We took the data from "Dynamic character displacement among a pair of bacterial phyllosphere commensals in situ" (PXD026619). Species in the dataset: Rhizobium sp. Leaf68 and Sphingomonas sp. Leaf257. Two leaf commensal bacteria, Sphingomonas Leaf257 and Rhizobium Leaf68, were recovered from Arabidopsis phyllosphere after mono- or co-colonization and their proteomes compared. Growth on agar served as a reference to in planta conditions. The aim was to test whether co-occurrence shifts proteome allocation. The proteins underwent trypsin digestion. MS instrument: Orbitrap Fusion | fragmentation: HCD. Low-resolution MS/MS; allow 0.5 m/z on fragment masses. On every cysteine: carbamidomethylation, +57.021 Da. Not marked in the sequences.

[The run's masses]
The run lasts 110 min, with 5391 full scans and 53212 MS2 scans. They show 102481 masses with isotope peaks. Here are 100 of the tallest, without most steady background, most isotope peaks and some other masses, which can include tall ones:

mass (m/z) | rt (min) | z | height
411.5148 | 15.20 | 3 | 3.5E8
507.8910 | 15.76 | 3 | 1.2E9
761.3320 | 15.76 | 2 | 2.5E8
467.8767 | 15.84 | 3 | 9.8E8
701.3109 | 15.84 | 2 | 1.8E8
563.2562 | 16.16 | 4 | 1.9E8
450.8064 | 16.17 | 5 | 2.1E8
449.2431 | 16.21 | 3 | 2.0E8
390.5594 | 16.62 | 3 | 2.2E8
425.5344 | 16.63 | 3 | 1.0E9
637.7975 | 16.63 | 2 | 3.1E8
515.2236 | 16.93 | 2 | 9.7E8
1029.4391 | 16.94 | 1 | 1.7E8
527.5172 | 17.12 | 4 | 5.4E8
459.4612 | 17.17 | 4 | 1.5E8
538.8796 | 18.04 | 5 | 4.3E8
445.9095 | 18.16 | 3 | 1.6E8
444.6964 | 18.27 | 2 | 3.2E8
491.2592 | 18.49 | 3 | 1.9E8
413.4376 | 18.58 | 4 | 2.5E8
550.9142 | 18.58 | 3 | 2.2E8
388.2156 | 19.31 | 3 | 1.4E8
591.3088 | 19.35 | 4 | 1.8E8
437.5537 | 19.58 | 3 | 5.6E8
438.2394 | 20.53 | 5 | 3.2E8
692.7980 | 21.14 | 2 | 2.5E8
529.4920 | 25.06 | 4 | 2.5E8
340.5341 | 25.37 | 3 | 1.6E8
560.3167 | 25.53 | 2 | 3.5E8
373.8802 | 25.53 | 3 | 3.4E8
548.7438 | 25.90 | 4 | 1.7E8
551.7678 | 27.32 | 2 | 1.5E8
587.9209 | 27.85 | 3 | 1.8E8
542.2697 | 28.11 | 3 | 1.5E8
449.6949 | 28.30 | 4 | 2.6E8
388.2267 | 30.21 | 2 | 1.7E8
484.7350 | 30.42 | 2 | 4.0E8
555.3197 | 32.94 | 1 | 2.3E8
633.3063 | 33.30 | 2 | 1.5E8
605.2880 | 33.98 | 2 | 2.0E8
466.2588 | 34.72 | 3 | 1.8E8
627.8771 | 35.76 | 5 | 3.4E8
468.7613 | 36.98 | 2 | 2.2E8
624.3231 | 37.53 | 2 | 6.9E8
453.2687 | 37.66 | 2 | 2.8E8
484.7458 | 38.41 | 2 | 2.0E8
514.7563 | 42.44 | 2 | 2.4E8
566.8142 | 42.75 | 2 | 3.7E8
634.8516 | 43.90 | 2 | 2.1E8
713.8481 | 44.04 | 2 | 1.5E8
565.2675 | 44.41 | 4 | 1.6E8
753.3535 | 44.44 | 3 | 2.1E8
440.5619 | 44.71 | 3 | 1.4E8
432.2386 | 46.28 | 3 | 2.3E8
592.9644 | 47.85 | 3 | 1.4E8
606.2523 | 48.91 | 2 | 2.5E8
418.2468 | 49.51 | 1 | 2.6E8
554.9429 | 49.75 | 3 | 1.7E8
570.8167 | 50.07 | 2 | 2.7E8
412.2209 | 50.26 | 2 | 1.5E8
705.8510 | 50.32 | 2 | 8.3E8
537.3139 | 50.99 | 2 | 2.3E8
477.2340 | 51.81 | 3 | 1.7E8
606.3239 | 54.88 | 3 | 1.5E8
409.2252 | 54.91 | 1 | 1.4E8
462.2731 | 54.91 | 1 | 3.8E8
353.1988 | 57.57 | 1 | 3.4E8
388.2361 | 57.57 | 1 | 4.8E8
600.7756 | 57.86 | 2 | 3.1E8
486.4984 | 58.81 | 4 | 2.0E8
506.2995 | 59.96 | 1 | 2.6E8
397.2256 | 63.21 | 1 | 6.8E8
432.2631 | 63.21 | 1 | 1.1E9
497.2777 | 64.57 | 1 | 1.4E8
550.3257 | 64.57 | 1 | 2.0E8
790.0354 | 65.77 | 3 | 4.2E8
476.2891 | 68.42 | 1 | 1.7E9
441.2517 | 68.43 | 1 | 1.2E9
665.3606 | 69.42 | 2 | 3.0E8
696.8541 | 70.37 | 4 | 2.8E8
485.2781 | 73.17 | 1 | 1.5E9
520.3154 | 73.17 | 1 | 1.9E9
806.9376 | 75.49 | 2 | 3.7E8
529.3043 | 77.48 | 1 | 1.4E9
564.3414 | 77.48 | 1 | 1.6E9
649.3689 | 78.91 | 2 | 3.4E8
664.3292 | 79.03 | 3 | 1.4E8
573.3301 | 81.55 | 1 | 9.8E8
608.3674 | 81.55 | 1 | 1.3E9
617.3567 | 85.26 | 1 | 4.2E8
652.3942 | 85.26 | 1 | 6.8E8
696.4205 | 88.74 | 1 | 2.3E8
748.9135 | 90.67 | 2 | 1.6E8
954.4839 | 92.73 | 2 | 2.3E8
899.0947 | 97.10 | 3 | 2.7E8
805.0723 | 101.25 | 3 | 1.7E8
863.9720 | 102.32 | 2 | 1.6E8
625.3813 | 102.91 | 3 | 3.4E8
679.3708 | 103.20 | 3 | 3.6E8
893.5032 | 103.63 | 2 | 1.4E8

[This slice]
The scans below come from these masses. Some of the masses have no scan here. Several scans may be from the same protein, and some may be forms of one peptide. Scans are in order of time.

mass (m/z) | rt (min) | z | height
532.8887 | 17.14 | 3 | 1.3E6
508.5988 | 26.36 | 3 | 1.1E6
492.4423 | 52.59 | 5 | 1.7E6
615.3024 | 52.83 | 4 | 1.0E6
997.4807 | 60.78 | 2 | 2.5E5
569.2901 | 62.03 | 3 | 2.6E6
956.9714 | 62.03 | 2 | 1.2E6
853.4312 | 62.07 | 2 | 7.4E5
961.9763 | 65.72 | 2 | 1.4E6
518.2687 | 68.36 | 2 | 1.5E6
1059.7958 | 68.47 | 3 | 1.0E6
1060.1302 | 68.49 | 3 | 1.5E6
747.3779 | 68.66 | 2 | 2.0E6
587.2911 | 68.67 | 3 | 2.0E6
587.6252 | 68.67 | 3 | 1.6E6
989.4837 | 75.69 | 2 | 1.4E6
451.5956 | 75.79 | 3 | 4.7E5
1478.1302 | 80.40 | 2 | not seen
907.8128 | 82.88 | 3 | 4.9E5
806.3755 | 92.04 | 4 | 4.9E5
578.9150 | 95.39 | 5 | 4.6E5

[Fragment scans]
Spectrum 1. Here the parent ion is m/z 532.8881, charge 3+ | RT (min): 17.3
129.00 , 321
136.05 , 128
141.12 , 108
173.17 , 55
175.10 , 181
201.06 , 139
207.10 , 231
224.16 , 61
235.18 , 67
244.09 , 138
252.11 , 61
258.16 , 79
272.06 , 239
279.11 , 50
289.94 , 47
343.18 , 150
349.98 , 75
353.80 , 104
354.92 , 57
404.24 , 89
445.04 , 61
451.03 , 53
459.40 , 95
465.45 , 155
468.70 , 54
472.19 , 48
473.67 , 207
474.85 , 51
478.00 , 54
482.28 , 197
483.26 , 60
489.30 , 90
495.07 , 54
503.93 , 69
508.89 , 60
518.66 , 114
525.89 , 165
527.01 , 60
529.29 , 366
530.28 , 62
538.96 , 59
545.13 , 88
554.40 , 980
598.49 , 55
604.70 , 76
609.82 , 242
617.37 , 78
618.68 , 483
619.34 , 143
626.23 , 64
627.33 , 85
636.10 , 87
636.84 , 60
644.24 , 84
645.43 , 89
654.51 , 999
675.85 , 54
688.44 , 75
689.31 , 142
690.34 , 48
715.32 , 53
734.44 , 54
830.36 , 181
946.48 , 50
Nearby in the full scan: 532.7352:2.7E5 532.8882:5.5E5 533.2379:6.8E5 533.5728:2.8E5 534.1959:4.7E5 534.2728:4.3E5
Best match: ECAEGSPCPYRDR
Certainty: almost certain
From: Alpha-amylase (HKX05_02045, A0A7Y7QS03, Sphingomonas sanguinis)
Peak labels:
175.10: y(1)
353.80: y(5) 2+
482.28: y(7) 2+
525.89: y(8) 2+
554.40: y(9) 2+
618.68: y(10) 2+
734.44: y(12) 2+
688.44: y(5)-H2O
689.31: y(5)-NH3
609.82: y(10)-H2O 2+
343.18: b(3)-H2O
472.19: b(4)-H2O
529.29: b(5)-H2O
272.06: b(2)-H2O or y(2)-H2O
645.43: b(11)-H2O 2+ or y(11)-H2O 2+
654.51: y(11) 2+ or b(11) 2+
136.05: immonium Y
530.28: b(5)-H2O 13C
690.34: y(5)-NH3 13C

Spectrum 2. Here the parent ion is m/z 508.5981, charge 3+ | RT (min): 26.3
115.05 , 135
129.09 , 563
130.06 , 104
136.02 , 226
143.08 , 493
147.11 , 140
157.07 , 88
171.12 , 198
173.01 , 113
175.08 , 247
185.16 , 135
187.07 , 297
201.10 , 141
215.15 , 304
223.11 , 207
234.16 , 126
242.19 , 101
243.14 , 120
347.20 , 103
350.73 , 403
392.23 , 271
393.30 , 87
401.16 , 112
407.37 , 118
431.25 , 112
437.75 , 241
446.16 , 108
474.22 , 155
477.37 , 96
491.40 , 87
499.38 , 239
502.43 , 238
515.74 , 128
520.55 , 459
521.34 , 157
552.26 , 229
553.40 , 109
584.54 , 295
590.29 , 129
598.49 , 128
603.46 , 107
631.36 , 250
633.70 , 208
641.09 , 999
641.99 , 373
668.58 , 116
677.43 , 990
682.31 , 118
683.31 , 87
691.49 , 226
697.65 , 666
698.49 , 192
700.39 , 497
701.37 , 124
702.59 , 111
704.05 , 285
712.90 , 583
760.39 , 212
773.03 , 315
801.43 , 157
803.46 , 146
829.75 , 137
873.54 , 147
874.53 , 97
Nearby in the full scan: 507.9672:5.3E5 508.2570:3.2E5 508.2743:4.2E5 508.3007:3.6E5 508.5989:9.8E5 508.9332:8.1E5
Best match: VASYNDNRLVGTSK
Certainty: almost certain
From: Alpha-amylase (HKX05_02045, A0A7Y7QS03, Sphingomonas sanguinis)
Peak labels:
147.11: y(1)
234.16: y(2)
392.23: y(4)
491.40: y(5)
760.39: y(7)
437.75: y(8) 2+
552.26: y(10) 2+
677.43: y(12) 2+
712.90: y(13) 2+
171.12: b(2)
129.09: y(1)-H2O
474.22: y(5)-NH3
143.08: a(2)
136.02: immonium Y
393.30: y(4) 13C

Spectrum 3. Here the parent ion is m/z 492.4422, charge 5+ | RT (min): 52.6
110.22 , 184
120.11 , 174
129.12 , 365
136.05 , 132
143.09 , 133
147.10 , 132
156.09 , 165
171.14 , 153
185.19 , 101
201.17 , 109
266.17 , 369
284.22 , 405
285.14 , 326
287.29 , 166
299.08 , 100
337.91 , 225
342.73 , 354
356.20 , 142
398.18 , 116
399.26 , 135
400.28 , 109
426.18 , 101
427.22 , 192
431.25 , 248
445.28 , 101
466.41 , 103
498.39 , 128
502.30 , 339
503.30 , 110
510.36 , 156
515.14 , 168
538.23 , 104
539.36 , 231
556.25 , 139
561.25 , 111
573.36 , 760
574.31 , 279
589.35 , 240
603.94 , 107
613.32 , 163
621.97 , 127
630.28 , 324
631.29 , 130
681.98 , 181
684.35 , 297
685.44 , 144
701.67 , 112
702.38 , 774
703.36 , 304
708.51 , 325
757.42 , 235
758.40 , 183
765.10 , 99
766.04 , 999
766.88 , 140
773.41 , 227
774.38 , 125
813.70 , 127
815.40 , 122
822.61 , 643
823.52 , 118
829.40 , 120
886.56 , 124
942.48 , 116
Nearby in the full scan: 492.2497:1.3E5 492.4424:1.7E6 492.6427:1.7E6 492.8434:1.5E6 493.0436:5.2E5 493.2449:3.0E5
Best match: LGACHYLAKPSNTDDIEAAFHK
Certainty: almost certain
From: Response regulator transcription factor (N4G62_00800, A0ABU5LKV1, Sphingomonas sanguinis)
Peak labels:
147.10: y(1)
284.22: y(2)
431.25: y(3)
502.30: y(4)
573.36: y(5)
287.29: y(5) 2+
171.14: b(2)
539.36: b(5)
886.56: b(8)
765.10: b(14) 2+
129.12: y(1)-H2O
266.17: y(2)-H2O
143.09: a(2) or y(2) 2+
556.25: b(10) 2+ or y(5)-NH3
684.35: b(6)-H2O or y(6)-H2O
702.38: y(6) or b(6)
815.40: b(7) or y(7)
822.61: y(15) 2+ or b(15) 2+
110.22: immonium H
120.11: immonium F
136.05: immonium Y
503.30: y(4) 13C
574.31: y(5) 13C

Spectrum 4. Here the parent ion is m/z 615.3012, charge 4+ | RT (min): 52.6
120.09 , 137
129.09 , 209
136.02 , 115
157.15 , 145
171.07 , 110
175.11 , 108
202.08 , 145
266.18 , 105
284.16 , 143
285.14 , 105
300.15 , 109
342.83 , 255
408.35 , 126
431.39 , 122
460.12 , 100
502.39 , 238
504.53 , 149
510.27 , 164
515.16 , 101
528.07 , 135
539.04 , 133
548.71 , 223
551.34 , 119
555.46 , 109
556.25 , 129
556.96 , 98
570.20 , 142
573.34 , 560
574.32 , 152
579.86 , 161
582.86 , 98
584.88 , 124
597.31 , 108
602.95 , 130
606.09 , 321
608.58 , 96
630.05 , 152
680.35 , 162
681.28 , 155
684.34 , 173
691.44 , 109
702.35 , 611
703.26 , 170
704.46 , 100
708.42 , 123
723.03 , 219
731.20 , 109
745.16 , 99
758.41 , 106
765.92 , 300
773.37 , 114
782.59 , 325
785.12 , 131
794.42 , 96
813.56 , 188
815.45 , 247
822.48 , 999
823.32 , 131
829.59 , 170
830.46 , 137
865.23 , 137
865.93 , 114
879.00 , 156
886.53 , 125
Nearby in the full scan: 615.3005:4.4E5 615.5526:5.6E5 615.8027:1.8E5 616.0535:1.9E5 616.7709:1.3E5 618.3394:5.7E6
Same neutral mass as scan 3, in a different charge state and at about the same time. The peaks in common include scan 3's b(2), b(8), y(2), y(3), y(4) and y(5).
Best match: LGACHYLAKPSNTDDIEAAFHK
Certainty: almost certain
From: Response regulator transcription factor (N4G62_00800, A0ABU5LKV1, Sphingomonas sanguinis)
Peak labels:
284.16: y(2)
431.39: y(3)
502.39: y(4)
573.34: y(5)
723.03: y(13) 2+
782.59: y(21) 3+
171.07: b(2)
886.53: b(8)
129.09: y(1)-H2O
266.18: y(2)-H2O
408.35: b(7) 2+ or y(7) 2+
684.34: b(6)-H2O or y(6)-H2O
702.35: y(6) or b(6)
813.56: b(15)-H2O 2+ or y(15)-H2O 2+
815.45: y(7) or b(7)
822.48: y(15) 2+ or b(15) 2+
879.00: y(16) 2+ or b(16) 2+
120.09: immonium F
136.02: immonium Y
574.32: y(5) 13C

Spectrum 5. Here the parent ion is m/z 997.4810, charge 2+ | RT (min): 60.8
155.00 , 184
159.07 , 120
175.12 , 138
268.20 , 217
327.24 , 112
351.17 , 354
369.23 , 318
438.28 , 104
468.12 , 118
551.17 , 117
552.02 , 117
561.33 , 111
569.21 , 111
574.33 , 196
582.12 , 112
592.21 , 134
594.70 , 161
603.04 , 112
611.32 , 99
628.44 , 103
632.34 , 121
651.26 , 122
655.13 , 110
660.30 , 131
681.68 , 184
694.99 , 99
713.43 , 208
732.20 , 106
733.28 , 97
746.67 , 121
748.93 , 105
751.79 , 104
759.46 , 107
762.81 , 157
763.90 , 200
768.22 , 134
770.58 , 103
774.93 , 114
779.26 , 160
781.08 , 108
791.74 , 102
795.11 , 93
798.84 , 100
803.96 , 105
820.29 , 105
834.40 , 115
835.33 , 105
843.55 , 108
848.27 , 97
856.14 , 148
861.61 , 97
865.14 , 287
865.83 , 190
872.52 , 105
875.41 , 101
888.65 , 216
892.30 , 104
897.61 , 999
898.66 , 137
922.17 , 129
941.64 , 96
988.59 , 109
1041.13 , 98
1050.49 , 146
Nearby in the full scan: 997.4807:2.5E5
Best match: ISPGLTPYDQSLAEM[Oxidation]EAR
Certainty: almost certain
From: Octanoyltransferase (lipB, A0A147IND1, Sphingomonas sanguinis)
Peak labels:
175.12: y(1)
651.26: y(5)
1050.49: y(9)
713.43: y(12) 2+
763.90: y(13) 2+
897.61: y(16) 2+
468.12: b(5)
569.21: b(6)
551.17: b(6)-H2O
327.24: a(4)
988.59: parent-H2O 2+

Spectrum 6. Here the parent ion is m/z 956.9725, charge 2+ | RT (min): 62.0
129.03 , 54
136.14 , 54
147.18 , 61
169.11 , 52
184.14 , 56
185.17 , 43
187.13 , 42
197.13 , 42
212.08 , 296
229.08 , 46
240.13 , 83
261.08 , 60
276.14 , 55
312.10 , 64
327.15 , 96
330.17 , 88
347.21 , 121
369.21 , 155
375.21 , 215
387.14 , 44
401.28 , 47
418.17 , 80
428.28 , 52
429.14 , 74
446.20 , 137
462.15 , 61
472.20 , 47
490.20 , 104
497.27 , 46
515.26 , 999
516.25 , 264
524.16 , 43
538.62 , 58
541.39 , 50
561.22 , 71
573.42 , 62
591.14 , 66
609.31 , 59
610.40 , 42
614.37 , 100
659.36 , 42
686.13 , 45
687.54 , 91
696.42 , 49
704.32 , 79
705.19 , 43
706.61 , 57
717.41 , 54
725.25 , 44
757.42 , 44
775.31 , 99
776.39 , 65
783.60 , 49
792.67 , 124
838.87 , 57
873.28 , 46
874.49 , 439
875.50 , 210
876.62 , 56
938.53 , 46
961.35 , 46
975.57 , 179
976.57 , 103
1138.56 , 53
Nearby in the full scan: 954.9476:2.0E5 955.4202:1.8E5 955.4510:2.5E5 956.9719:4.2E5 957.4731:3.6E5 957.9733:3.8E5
Best match: LTDPNYAYTPYVPAAEK
Certainty: almost certain
From: a variant or close relative of Alpha-amylase (HKX05_02045, A0A7Y7QS03, Sphingomonas sanguinis)
Peak labels:
147.18: y(1)
276.14: y(2)
347.21: y(3)
418.17: y(4)
515.26: y(5)
614.37: y(6)
874.49: y(8)
975.57: y(9)
1138.56: y(10)
792.67: y(14) 2+
330.17: b(3)
541.39: b(5)
704.32: b(6)
775.31: b(7)
938.53: b(8)
129.03: y(1)-H2O
401.28: y(4)-NH3
497.27: y(5)-H2O
197.13: b(2)-H2O
312.10: b(3)-H2O
524.16: b(5)-NH3
757.42: b(7)-H2O
187.13: a(2)
136.14: immonium Y
516.25: y(5) 13C
705.19: b(6) 13C
776.39: b(7) 13C
875.50: y(8) 13C
976.57: y(9) 13C

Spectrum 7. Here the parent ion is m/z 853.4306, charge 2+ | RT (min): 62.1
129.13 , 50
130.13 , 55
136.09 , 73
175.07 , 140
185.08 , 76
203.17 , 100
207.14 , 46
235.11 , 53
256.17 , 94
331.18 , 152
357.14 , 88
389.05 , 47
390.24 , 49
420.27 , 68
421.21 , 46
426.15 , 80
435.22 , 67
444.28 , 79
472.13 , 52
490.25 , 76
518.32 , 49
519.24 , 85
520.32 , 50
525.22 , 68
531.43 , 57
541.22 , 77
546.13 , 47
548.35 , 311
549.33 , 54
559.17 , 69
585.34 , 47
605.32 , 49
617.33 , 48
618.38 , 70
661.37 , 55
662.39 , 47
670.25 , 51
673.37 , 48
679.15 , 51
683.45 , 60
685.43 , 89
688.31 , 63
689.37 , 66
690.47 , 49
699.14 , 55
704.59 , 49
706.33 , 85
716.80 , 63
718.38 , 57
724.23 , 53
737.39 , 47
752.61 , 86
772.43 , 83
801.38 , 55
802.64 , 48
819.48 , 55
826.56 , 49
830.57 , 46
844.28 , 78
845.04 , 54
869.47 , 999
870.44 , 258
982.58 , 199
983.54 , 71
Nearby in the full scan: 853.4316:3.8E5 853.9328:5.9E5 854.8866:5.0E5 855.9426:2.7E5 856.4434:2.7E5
Best match: TTATDSFIPSHPLYR
Certainty: almost certain
From: Alpha-amylase (HKX05_02045, A0A7Y7QS03, Sphingomonas sanguinis)
Peak labels:
548.35: y(4)
685.43: y(5)
772.43: y(6)
869.47: y(7)
435.22: y(7) 2+
982.58: y(8)
752.61: y(13) 2+
203.17: b(2)
490.25: b(5)
185.08: b(2)-H2O
256.17: b(3)-H2O
357.14: b(4)-H2O
559.17: b(6)-H2O
706.33: b(7)-H2O
819.48: b(8)-H2O
175.07: y(1) or a(2)
136.09: immonium Y
870.44: y(7) 13C
983.54: y(8) 13C

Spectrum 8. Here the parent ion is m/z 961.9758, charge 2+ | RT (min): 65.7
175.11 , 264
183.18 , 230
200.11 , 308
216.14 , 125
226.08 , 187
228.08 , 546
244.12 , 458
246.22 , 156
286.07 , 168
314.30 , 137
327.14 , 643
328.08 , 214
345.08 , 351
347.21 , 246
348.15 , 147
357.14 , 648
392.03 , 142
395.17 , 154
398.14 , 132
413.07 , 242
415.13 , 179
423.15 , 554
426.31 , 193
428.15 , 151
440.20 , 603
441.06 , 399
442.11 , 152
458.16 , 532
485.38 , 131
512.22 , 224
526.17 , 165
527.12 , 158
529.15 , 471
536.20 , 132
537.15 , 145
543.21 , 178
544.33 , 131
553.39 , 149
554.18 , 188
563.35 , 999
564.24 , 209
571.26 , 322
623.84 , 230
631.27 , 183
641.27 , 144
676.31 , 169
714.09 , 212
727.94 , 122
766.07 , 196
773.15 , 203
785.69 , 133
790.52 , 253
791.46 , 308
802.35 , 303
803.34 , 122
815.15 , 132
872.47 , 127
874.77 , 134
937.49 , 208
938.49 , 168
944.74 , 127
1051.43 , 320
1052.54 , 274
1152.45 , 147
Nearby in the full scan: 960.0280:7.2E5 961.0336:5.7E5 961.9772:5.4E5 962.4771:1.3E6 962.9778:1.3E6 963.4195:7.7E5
Best match: INETLAETNFNISETAR
Certainty: almost certain
From: Response regulator transcription factor (N4G62_00800, A0ABU5LKV1, Sphingomonas sanguinis)
Peak labels:
175.11: y(1)
246.22: y(2)
347.21: y(3)
563.35: y(5)
676.31: y(6)
790.52: y(7)
937.49: y(8)
1051.43: y(9)
1152.45: y(10)
641.27: y(11) 2+
228.08: b(2)
357.14: b(3)
458.16: b(4)
571.26: b(5)
872.47: b(8)
440.20: b(4)-H2O
554.18: b(5)-NH3
200.11: a(2)
543.21: a(5)
564.24: y(5) 13C

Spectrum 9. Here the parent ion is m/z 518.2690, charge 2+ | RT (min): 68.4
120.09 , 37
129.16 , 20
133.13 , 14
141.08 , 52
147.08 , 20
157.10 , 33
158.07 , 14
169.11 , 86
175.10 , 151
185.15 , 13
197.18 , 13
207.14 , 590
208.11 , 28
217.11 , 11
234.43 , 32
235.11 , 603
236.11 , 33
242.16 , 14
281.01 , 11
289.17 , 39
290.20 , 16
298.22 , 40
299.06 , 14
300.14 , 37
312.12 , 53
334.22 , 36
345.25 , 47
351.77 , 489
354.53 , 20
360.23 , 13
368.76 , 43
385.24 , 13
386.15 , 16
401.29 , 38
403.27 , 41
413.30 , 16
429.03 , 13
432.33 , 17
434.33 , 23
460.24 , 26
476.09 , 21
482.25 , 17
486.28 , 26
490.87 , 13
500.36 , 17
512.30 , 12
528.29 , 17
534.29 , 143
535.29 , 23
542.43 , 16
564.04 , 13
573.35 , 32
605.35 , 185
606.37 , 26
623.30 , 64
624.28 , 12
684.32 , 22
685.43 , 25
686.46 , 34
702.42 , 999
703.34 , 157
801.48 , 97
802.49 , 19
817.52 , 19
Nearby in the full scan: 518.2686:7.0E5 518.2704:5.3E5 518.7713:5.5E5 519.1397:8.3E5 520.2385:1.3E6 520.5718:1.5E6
Best match: SFVPAMLDR
Certainty: almost certain
From: Alpha-amylase (HKX05_02045, A0A7Y7QS03, Sphingomonas sanguinis)
Peak labels:
175.10: y(1)
403.27: y(3)
534.29: y(4)
605.35: y(5)
702.42: y(6)
351.77: y(6) 2+
801.48: y(7)
401.29: y(7) 2+
235.11: b(2)
334.22: b(3)
157.10: y(1)-H2O
684.32: y(6)-H2O
685.43: y(6)-NH3
207.14: a(2)
120.09: immonium F
535.29: y(4) 13C
606.37: y(5) 13C
703.34: y(6) 13C
802.49: y(7) 13C

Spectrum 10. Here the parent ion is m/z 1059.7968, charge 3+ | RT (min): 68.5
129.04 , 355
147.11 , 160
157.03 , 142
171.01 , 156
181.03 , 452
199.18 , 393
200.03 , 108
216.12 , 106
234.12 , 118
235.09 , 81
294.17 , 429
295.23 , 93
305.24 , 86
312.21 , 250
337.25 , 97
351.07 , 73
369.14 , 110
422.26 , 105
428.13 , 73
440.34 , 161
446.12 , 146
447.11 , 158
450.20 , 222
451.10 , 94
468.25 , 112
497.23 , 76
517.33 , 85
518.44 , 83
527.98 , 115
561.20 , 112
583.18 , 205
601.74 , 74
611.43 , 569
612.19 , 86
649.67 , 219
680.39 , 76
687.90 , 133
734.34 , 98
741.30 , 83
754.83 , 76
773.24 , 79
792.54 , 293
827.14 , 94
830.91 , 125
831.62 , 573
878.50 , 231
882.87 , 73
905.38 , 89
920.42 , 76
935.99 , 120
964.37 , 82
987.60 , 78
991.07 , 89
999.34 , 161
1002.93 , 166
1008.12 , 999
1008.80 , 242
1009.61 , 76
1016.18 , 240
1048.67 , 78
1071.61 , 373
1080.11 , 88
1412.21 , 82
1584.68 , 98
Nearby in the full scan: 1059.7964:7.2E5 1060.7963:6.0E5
Best match: GVPTIYSGDEQGFAGDGNDQDAREDMFASK
Certainty: almost certain
From: Alpha-amylase (HKX05_02045, A0A7Y7QS03, Sphingomonas sanguinis)
Peak labels:
147.11: y(1)
234.12: y(2)
305.24: y(3)
583.18: y(5)
827.14: y(7)
527.98: y(9) 2+
792.54: y(14) 2+
878.50: y(16) 2+
987.60: y(18) 2+
1016.18: y(19) 2+
1080.11: y(20) 2+
1412.21: y(26) 2+
1008.12: y(28) 3+
157.03: b(2)
468.25: b(5)
216.12: y(2)-H2O
680.39: y(6)-H2O
754.83: y(13)-H2O 2+
337.25: b(4)-H2O
450.20: b(5)-H2O
129.04: a(2) or y(1)-H2O

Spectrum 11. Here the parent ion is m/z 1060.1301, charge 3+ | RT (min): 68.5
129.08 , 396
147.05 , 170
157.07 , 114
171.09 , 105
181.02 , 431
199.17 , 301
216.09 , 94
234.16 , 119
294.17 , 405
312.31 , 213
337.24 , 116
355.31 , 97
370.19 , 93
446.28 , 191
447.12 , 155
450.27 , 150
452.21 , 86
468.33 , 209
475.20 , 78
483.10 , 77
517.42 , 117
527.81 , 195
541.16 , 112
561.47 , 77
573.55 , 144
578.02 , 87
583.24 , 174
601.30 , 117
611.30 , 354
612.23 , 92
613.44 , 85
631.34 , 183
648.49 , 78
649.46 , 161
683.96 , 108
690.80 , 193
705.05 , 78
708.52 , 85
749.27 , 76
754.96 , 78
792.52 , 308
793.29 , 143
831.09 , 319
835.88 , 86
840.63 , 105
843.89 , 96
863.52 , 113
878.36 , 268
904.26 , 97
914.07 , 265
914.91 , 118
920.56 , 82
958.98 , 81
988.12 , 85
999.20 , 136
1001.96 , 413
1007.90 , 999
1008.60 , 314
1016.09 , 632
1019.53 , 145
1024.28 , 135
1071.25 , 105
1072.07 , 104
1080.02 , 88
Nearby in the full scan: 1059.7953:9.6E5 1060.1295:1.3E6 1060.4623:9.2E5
Best match: GVPTIYSGDEQGFAGDGNDQDAREDMFASK as its M+1 isotope
Certainty: almost certain
From: Alpha-amylase (HKX05_02045, A0A7Y7QS03, Sphingomonas sanguinis)
Peak labels:
147.05: y(1)
234.16: y(2)
452.21: y(4)
583.24: y(5)
527.81: y(9) 2+
649.46: y(11) 2+
792.52: y(14) 2+
878.36: y(16) 2+
914.07: y(17) 2+
1016.09: y(19) 2+
1080.02: y(20) 2+
904.26: y(25) 3+
1007.90: y(28) 3+
157.07: b(2)
355.31: b(4)
468.33: b(5)
631.34: b(6)
1019.53: b(10)
216.09: y(2)-H2O
754.96: y(13)-H2O 2+
337.24: b(4)-H2O
450.27: b(5)-H2O
129.08: a(2) or y(1)-H2O

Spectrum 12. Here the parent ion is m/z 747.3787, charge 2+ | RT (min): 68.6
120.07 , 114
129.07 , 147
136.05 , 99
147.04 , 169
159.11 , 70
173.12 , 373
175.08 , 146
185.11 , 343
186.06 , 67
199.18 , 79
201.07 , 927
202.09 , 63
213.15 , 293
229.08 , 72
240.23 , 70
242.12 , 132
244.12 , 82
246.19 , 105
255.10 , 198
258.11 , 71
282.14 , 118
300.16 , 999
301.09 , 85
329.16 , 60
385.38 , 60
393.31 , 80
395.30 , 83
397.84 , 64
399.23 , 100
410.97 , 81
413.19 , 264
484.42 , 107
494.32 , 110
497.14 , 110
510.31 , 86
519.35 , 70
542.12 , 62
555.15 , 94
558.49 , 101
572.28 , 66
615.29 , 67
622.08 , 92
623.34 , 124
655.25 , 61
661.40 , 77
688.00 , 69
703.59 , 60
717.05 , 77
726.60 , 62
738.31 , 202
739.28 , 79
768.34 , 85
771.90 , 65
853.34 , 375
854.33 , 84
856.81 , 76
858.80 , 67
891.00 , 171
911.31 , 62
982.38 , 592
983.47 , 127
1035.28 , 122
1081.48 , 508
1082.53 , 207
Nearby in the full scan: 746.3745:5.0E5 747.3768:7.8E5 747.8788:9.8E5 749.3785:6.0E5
Best match: SLVIVEDDETFAR
Certainty: almost certain
From: Response regulator transcription factor (N4G62_00800, A0ABU5LKV1, Sphingomonas sanguinis)
Peak labels:
175.08: y(1)
246.19: y(2)
393.31: y(3)
623.34: y(5)
853.34: y(7)
982.38: y(8)
1081.48: y(9)
201.07: b(2)
300.16: b(3)
413.19: b(4)
229.08: y(2)-NH3
282.14: b(3)-H2O
395.30: b(4)-H2O
173.12: a(2)
385.38: a(4)
484.42: a(5)
494.32: b(5)-H2O or y(4)
120.07: immonium F
854.33: y(7) 13C
983.47: y(8) 13C
1082.53: y(9) 13C

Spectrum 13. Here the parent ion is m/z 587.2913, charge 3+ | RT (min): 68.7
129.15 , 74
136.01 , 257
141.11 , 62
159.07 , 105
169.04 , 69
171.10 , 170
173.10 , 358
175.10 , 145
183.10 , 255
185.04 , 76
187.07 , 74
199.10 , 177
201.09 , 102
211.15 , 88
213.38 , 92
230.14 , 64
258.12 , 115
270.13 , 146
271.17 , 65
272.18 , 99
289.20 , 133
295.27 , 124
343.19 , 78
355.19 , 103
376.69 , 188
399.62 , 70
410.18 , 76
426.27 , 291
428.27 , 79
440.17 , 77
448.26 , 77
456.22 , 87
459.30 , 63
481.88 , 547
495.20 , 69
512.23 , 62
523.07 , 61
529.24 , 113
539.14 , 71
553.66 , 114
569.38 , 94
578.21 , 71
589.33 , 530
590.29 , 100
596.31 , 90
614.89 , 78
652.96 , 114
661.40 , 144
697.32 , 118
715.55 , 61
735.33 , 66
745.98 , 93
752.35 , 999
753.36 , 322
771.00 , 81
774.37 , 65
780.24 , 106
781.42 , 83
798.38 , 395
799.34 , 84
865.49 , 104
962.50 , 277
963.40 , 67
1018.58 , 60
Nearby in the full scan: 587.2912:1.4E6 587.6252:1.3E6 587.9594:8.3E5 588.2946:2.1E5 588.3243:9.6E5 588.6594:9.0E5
Best match: TPAWLNDPIYYHNR
Certainty: almost certain
From: Alpha-amylase (HKX05_02045, A0A7Y7QS03, Sphingomonas sanguinis)
Peak labels:
175.10: y(1)
289.20: y(2)
426.27: y(3)
589.33: y(4)
295.27: y(4) 2+
752.35: y(5)
376.69: y(5) 2+
865.49: y(6)
962.50: y(7)
481.88: y(7) 2+
539.14: y(8) 2+
596.31: y(9) 2+
652.96: y(10) 2+
745.98: y(11) 2+
553.66: y(13) 3+
199.10: b(2)
270.13: b(3)
456.22: b(4)
569.38: b(5)
798.38: b(7)
399.62: b(7) 2+
448.26: b(8) 2+
272.18: y(2)-NH3
735.33: y(5)-NH3
171.10: a(2)
428.27: a(4)
136.01: immonium Y
159.07: immonium W
590.29: y(4) 13C
753.36: y(5) 13C
799.34: b(7) 13C
963.40: y(7) 13C

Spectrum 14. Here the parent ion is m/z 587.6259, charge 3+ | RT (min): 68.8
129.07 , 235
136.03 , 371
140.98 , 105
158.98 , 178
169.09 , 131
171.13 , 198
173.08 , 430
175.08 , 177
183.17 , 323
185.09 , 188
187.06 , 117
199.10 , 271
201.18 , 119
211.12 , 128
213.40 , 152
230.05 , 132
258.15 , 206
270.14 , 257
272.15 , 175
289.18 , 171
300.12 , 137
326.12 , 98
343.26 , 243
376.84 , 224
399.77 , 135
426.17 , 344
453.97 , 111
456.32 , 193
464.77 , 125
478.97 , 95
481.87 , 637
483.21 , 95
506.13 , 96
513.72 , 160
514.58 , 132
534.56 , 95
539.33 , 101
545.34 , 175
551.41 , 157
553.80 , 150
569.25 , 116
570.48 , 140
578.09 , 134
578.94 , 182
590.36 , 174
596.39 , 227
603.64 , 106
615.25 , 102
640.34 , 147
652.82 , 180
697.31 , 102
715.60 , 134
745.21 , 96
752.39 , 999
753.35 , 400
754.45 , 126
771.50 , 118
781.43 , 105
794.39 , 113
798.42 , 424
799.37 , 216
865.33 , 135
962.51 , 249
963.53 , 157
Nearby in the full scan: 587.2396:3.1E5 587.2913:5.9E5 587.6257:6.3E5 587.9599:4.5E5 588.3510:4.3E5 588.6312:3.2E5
Best match: TPAWLNDPIYYHNR as its M+1 isotope
Certainty: almost certain
From: Alpha-amylase (HKX05_02045, A0A7Y7QS03, Sphingomonas sanguinis)
Peak labels:
175.08: y(1)
289.18: y(2)
426.17: y(3)
752.39: y(5)
376.84: y(5) 2+
865.33: y(6)
962.51: y(7)
481.87: y(7) 2+
539.33: y(8) 2+
596.39: y(9) 2+
652.82: y(10) 2+
781.43: y(12) 2+
199.10: b(2)
270.14: b(3)
456.32: b(4)
569.25: b(5)
798.42: b(7)
399.77: b(7) 2+
272.15: y(2)-NH3
171.13: a(2)
136.03: immonium Y
158.98: immonium W
753.35: y(5) 13C
799.37: b(7) 13C
963.53: y(7) 13C

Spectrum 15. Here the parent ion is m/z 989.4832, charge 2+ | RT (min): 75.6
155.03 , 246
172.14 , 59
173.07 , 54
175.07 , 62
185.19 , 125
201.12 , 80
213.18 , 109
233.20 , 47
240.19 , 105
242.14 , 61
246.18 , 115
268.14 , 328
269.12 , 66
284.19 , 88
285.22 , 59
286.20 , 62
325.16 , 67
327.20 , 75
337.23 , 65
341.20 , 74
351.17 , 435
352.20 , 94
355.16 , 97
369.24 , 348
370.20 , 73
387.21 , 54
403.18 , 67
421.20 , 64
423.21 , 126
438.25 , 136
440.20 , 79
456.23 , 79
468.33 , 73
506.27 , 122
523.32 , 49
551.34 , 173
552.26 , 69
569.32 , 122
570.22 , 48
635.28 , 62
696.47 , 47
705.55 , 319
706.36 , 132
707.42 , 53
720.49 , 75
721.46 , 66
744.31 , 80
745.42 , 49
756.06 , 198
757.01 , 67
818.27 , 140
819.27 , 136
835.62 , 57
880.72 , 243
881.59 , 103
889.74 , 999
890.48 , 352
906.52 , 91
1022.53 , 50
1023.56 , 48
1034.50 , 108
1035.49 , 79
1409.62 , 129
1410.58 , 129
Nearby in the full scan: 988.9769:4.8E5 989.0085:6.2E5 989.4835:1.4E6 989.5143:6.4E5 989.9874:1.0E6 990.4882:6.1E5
Relative to scan 5, the neutral mass is about 16.00 Da lighter. Recurring here: that scan's b(5), b(6) and y(1). Moved by the same mass, divided by the ion's charge: that scan's y(5) to 635.28, y(9) to 1034.50, y(12) 2+ to 705.55, y(13) 2+ to 756.06, y(16) 2+ to 889.74.
Best match: ISPGLTPYDQSLAEMEAR
Certainty: almost certain
From: Octanoyltransferase (lipB, A0A147IND1, Sphingomonas sanguinis)
Peak labels:
175.07: y(1)
246.18: y(2)
506.27: y(4)
635.28: y(5)
706.36: y(6)
906.52: y(8)
1034.50: y(9)
1409.62: y(12)
705.55: y(12) 2+
756.06: y(13) 2+
889.74: y(16) 2+
201.12: b(2)
355.16: b(4)
468.33: b(5)
569.32: b(6)
337.23: b(4)-H2O
551.34: b(6)-H2O
327.20: a(4)
440.20: a(5)
570.22: b(6) 13C
707.42: y(6) 13C
1035.49: y(9) 13C
1410.58: y(12) 13C

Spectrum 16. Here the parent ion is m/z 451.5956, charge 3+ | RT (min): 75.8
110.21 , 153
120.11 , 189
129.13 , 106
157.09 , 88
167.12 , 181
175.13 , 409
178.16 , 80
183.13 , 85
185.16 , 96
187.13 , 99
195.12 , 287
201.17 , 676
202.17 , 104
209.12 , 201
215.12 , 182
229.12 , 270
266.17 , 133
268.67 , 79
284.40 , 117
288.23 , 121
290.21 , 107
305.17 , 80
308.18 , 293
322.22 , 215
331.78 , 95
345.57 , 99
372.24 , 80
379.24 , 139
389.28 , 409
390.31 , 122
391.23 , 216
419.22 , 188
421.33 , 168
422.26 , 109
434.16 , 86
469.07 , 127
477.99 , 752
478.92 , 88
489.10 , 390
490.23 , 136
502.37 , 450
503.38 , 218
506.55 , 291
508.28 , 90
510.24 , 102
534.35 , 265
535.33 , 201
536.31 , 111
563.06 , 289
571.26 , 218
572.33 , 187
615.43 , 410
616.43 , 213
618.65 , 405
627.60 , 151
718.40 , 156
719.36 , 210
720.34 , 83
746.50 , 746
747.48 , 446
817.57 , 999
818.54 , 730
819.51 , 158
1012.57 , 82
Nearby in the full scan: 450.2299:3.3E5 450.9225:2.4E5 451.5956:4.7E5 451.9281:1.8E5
Best match: VELGHAMLLTLR
Certainty: almost certain
From: Alpha-amylase (HKX05_02045, A0A7Y7QS03, Sphingomonas sanguinis)
Peak labels:
175.13: y(1)
288.23: y(2)
389.28: y(3)
195.12: y(3) 2+
502.37: y(4)
615.43: y(5)
746.50: y(6)
817.57: y(7)
477.99: y(8) 2+
506.55: y(9) 2+
563.06: y(10) 2+
627.60: y(11) 2+
229.12: b(2)
268.67: b(5) 2+
372.24: y(3)-NH3
201.17: a(2)
508.28: a(5)
110.21: immonium H
390.31: y(3) 13C
616.43: y(5) 13C
747.48: y(6) 13C

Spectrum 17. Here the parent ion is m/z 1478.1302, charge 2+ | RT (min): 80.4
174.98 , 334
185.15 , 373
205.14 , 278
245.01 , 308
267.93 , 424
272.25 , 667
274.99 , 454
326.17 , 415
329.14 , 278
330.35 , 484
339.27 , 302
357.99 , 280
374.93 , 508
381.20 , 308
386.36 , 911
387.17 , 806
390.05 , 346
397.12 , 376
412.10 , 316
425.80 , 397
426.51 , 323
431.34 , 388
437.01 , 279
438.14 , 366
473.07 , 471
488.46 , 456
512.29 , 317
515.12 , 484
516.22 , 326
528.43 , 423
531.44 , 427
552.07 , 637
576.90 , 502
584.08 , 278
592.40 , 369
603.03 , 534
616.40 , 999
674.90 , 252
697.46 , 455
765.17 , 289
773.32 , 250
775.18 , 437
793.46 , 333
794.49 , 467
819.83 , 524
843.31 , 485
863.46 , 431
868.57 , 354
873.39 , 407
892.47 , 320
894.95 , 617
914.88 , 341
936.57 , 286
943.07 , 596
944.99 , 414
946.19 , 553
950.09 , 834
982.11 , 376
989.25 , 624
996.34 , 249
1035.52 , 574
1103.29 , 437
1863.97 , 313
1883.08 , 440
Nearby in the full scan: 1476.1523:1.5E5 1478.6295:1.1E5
Best match: GNTSFEDESSTTGDFSGLDDLYTENPR as its M+1 isotope
Certainty: about even
From: a variant or close relative of Alpha-amylase (HKX05_02045, A0A7Y7QS03, Sphingomonas sanguinis), if the peptide is right
Peak labels:
174.98: y(1)
272.25: y(2)
386.36: y(3)
515.12: y(4)
616.40: y(5)
892.47: y(7)
863.46: b(8)-NH3
245.01: a(3)

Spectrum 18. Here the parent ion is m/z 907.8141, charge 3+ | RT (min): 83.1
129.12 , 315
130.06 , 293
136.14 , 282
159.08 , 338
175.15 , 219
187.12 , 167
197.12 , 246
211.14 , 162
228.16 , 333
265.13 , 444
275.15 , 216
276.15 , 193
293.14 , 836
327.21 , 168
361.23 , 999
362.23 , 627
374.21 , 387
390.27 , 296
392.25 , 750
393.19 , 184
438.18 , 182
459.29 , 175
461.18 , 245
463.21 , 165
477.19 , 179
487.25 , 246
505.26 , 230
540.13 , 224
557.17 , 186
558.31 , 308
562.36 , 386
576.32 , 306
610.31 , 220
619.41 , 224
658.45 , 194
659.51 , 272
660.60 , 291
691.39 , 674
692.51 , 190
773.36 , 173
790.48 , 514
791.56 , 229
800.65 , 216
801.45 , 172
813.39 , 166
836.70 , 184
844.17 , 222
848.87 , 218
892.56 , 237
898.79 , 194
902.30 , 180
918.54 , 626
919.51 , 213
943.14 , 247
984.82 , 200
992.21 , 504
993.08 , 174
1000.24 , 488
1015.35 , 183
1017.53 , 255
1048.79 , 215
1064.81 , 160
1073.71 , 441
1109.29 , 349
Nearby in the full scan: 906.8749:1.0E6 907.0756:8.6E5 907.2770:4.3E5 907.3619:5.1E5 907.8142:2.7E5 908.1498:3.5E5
Best match: EYVIAFNTSAKPLAQAVQVETASQR
Certainty: almost certain
From: a variant or close relative of Alpha-amylase (HKX05_02045, A0A7Y7QS03, Sphingomonas sanguinis)
Peak labels:
175.15: y(1)
390.27: y(3)
461.18: y(4)
562.36: y(5)
691.39: y(6)
790.48: y(7)
918.54: y(8)
1017.53: y(9)
813.39: y(15) 2+
892.56: y(17) 2+
943.14: y(18) 2+
1000.24: y(19) 2+
1073.71: y(20) 2+
1109.29: y(21) 2+
293.14: b(2)
392.25: b(3)
505.26: b(4)
576.32: b(5)
275.15: b(2)-H2O
374.21: b(3)-H2O
487.25: b(4)-H2O
558.31: b(5)-H2O
844.17: b(16)-H2O 2+
265.13: a(2)
136.14: immonium Y
393.19: b(3) 13C
692.51: y(6) 13C
791.56: y(7) 13C
919.51: y(8) 13C

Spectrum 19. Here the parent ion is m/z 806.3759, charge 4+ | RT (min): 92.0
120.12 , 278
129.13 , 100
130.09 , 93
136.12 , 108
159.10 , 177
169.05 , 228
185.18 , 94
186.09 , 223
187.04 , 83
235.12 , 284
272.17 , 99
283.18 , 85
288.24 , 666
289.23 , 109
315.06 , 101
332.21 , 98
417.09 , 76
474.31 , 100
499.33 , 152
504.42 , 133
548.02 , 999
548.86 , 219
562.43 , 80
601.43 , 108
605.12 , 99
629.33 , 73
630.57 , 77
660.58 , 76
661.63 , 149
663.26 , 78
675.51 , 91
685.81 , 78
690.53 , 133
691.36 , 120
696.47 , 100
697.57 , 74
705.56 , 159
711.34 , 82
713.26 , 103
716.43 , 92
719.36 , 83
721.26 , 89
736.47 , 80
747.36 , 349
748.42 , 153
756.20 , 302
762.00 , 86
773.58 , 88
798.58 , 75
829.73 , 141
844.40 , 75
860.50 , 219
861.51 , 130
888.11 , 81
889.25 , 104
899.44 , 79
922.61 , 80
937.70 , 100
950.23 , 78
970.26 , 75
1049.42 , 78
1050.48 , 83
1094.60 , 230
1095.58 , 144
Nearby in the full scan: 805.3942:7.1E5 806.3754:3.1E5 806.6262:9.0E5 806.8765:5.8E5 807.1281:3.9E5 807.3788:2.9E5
Best match: GQESAGYHGYWITDFTTVDPHLGSEADLR
Certainty: almost certain
From: Alpha-amylase (HKX05_02045, A0A7Y7QS03, Sphingomonas sanguinis)
Peak labels:
288.24: y(2)
474.31: y(4)
747.36: y(7)
860.50: y(8)
499.33: y(9) 2+
1094.60: y(10)
548.02: y(10) 2+
705.56: y(13) 2+
756.20: y(14) 2+
504.42: y(14) 3+
829.73: y(15) 2+
937.70: y(17) 2+
663.26: y(18) 3+
798.58: y(21) 3+
970.26: y(26) 3+
186.09: b(2)
315.06: b(3)
1050.48: b(10)
675.51: b(12) 2+
169.05: b(2)-NH3
120.12: immonium F
136.12: immonium Y
159.10: immonium W
748.42: y(7) 13C
861.51: y(8) 13C
1095.58: y(10) 13C

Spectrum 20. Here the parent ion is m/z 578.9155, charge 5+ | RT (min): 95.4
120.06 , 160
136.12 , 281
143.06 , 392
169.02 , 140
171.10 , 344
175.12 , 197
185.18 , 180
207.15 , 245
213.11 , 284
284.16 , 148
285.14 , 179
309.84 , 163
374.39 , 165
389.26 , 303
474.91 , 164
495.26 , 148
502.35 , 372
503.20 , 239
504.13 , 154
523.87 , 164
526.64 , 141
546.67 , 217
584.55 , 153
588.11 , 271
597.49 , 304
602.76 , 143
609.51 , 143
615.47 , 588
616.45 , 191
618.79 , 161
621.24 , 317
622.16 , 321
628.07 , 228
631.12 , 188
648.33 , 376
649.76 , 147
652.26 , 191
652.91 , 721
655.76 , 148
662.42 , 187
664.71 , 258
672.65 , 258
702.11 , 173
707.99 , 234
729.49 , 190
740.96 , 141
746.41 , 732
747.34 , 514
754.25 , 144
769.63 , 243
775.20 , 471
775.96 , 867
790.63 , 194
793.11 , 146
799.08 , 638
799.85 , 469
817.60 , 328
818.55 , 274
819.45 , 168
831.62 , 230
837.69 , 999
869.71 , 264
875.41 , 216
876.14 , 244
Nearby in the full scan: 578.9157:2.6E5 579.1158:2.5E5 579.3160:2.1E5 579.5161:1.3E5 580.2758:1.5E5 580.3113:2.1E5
Best match: VANPNASDEEILKR[Deamidated]VELGHAMLLTLR
Certainty: about even
Alternatives: VANPN[Deamidated]ASDEEILKRVELGHAMLLTLR, less likely; VAN[Deamidated]PNASDEEILKRVELGHAMLLTLR, less likely
From: Alpha-amylase (HKX05_02045, A0A7Y7QS03, Sphingomonas sanguinis)
Peak labels (top candidate):
175.12: y(1)
389.26: y(3)
502.35: y(4)
615.47: y(5)
746.41: y(6)
817.60: y(7)
876.14: y(15) 2+
622.16: y(16) 3+
799.08: y(21) 3+
171.10: b(2)
285.14: b(3)
729.49: y(6)-NH3
143.06: a(2)
546.67: y(14) 3+ or b(15) 3+
616.45: y(5) 13C

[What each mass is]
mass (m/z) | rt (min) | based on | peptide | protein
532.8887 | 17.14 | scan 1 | ECAEGSPCPYRDR | Alpha-amylase (A0A7Y7QS03)
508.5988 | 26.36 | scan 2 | VASYNDNRLVGTSK | Alpha-amylase (A0A7Y7QS03)
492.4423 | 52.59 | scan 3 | LGACHYLAKPSNTDDIEAAFHK | Response regulator transcription factor (A0ABU5LKV1)
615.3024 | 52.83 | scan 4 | LGACHYLAKPSNTDDIEAAFHK | Response regulator transcription factor (A0ABU5LKV1)
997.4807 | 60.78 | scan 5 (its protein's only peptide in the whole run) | ISPGLTPYDQSLAEM[Oxidation]EAR | lipB (rests on one peptide)
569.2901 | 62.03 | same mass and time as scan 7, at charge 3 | TTATDSFIPSHPLYR | Alpha-amylase (A0A7Y7QS03)
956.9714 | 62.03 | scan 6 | LTDPNYAYTPYVPAAEK | a variant or close relative of Alpha-amylase (A0A7Y7QS03)
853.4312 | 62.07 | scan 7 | TTATDSFIPSHPLYR | Alpha-amylase (A0A7Y7QS03)
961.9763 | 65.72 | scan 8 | INETLAETNFNISETAR | Response regulator transcription factor (A0ABU5LKV1)
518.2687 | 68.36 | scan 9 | SFVPAMLDR | Alpha-amylase (A0A7Y7QS03)
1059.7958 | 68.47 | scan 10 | GVPTIYSGDEQGFAGDGNDQDAREDMFASK | Alpha-amylase (A0A7Y7QS03)
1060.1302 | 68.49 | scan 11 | GVPTIYSGDEQGFAGDGNDQDAREDMFASK as its M+1 isotope | Alpha-amylase (A0A7Y7QS03)
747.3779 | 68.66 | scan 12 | SLVIVEDDETFAR | Response regulator transcription factor (A0ABU5LKV1)
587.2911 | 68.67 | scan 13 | TPAWLNDPIYYHNR | Alpha-amylase (A0A7Y7QS03)
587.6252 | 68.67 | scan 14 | TPAWLNDPIYYHNR as its M+1 isotope | Alpha-amylase (A0A7Y7QS03)
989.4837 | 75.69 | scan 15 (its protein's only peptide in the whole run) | ISPGLTPYDQSLAEMEAR | lipB (rests on one peptide)
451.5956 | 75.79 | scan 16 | VELGHAMLLTLR | Alpha-amylase (A0A7Y7QS03)
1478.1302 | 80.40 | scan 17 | GNTSFEDESSTTGDFSGLDDLYTENPR as its M+1 isotope (uncertain) | a variant or close relative of Alpha-amylase (A0A7Y7QS03), if the peptide is right
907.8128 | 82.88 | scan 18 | EYVIAFNTSAKPLAQAVQVETASQR | a variant or close relative of Alpha-amylase (A0A7Y7QS03)
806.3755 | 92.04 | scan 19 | GQESAGYHGYWITDFTTVDPHLGSEADLR | Alpha-amylase (A0A7Y7QS03)
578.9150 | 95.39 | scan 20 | VANPNASDEEILKR[Deamidated]VELGHAMLLTLR (site uncertain) | Alpha-amylase (A0A7Y7QS03)

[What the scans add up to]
- Scans 1, 2, 6, 7, 9, 10, 11, 13, 14, 16, 18, 19 and 20: 11 peptides of Alpha-amylase (HKX05_02045, A0A7Y7QS03, Sphingomonas sanguinis) or of its close relatives. Scan 17 may belong here too.
- Scans 3, 4, 8 and 12: 3 peptides of Response regulator transcription factor (N4G62_00800, A0ABU5LKV1, Sphingomonas sanguinis). These scans cover residues 6-18, 97-118 and 142-158 of its 177 residues.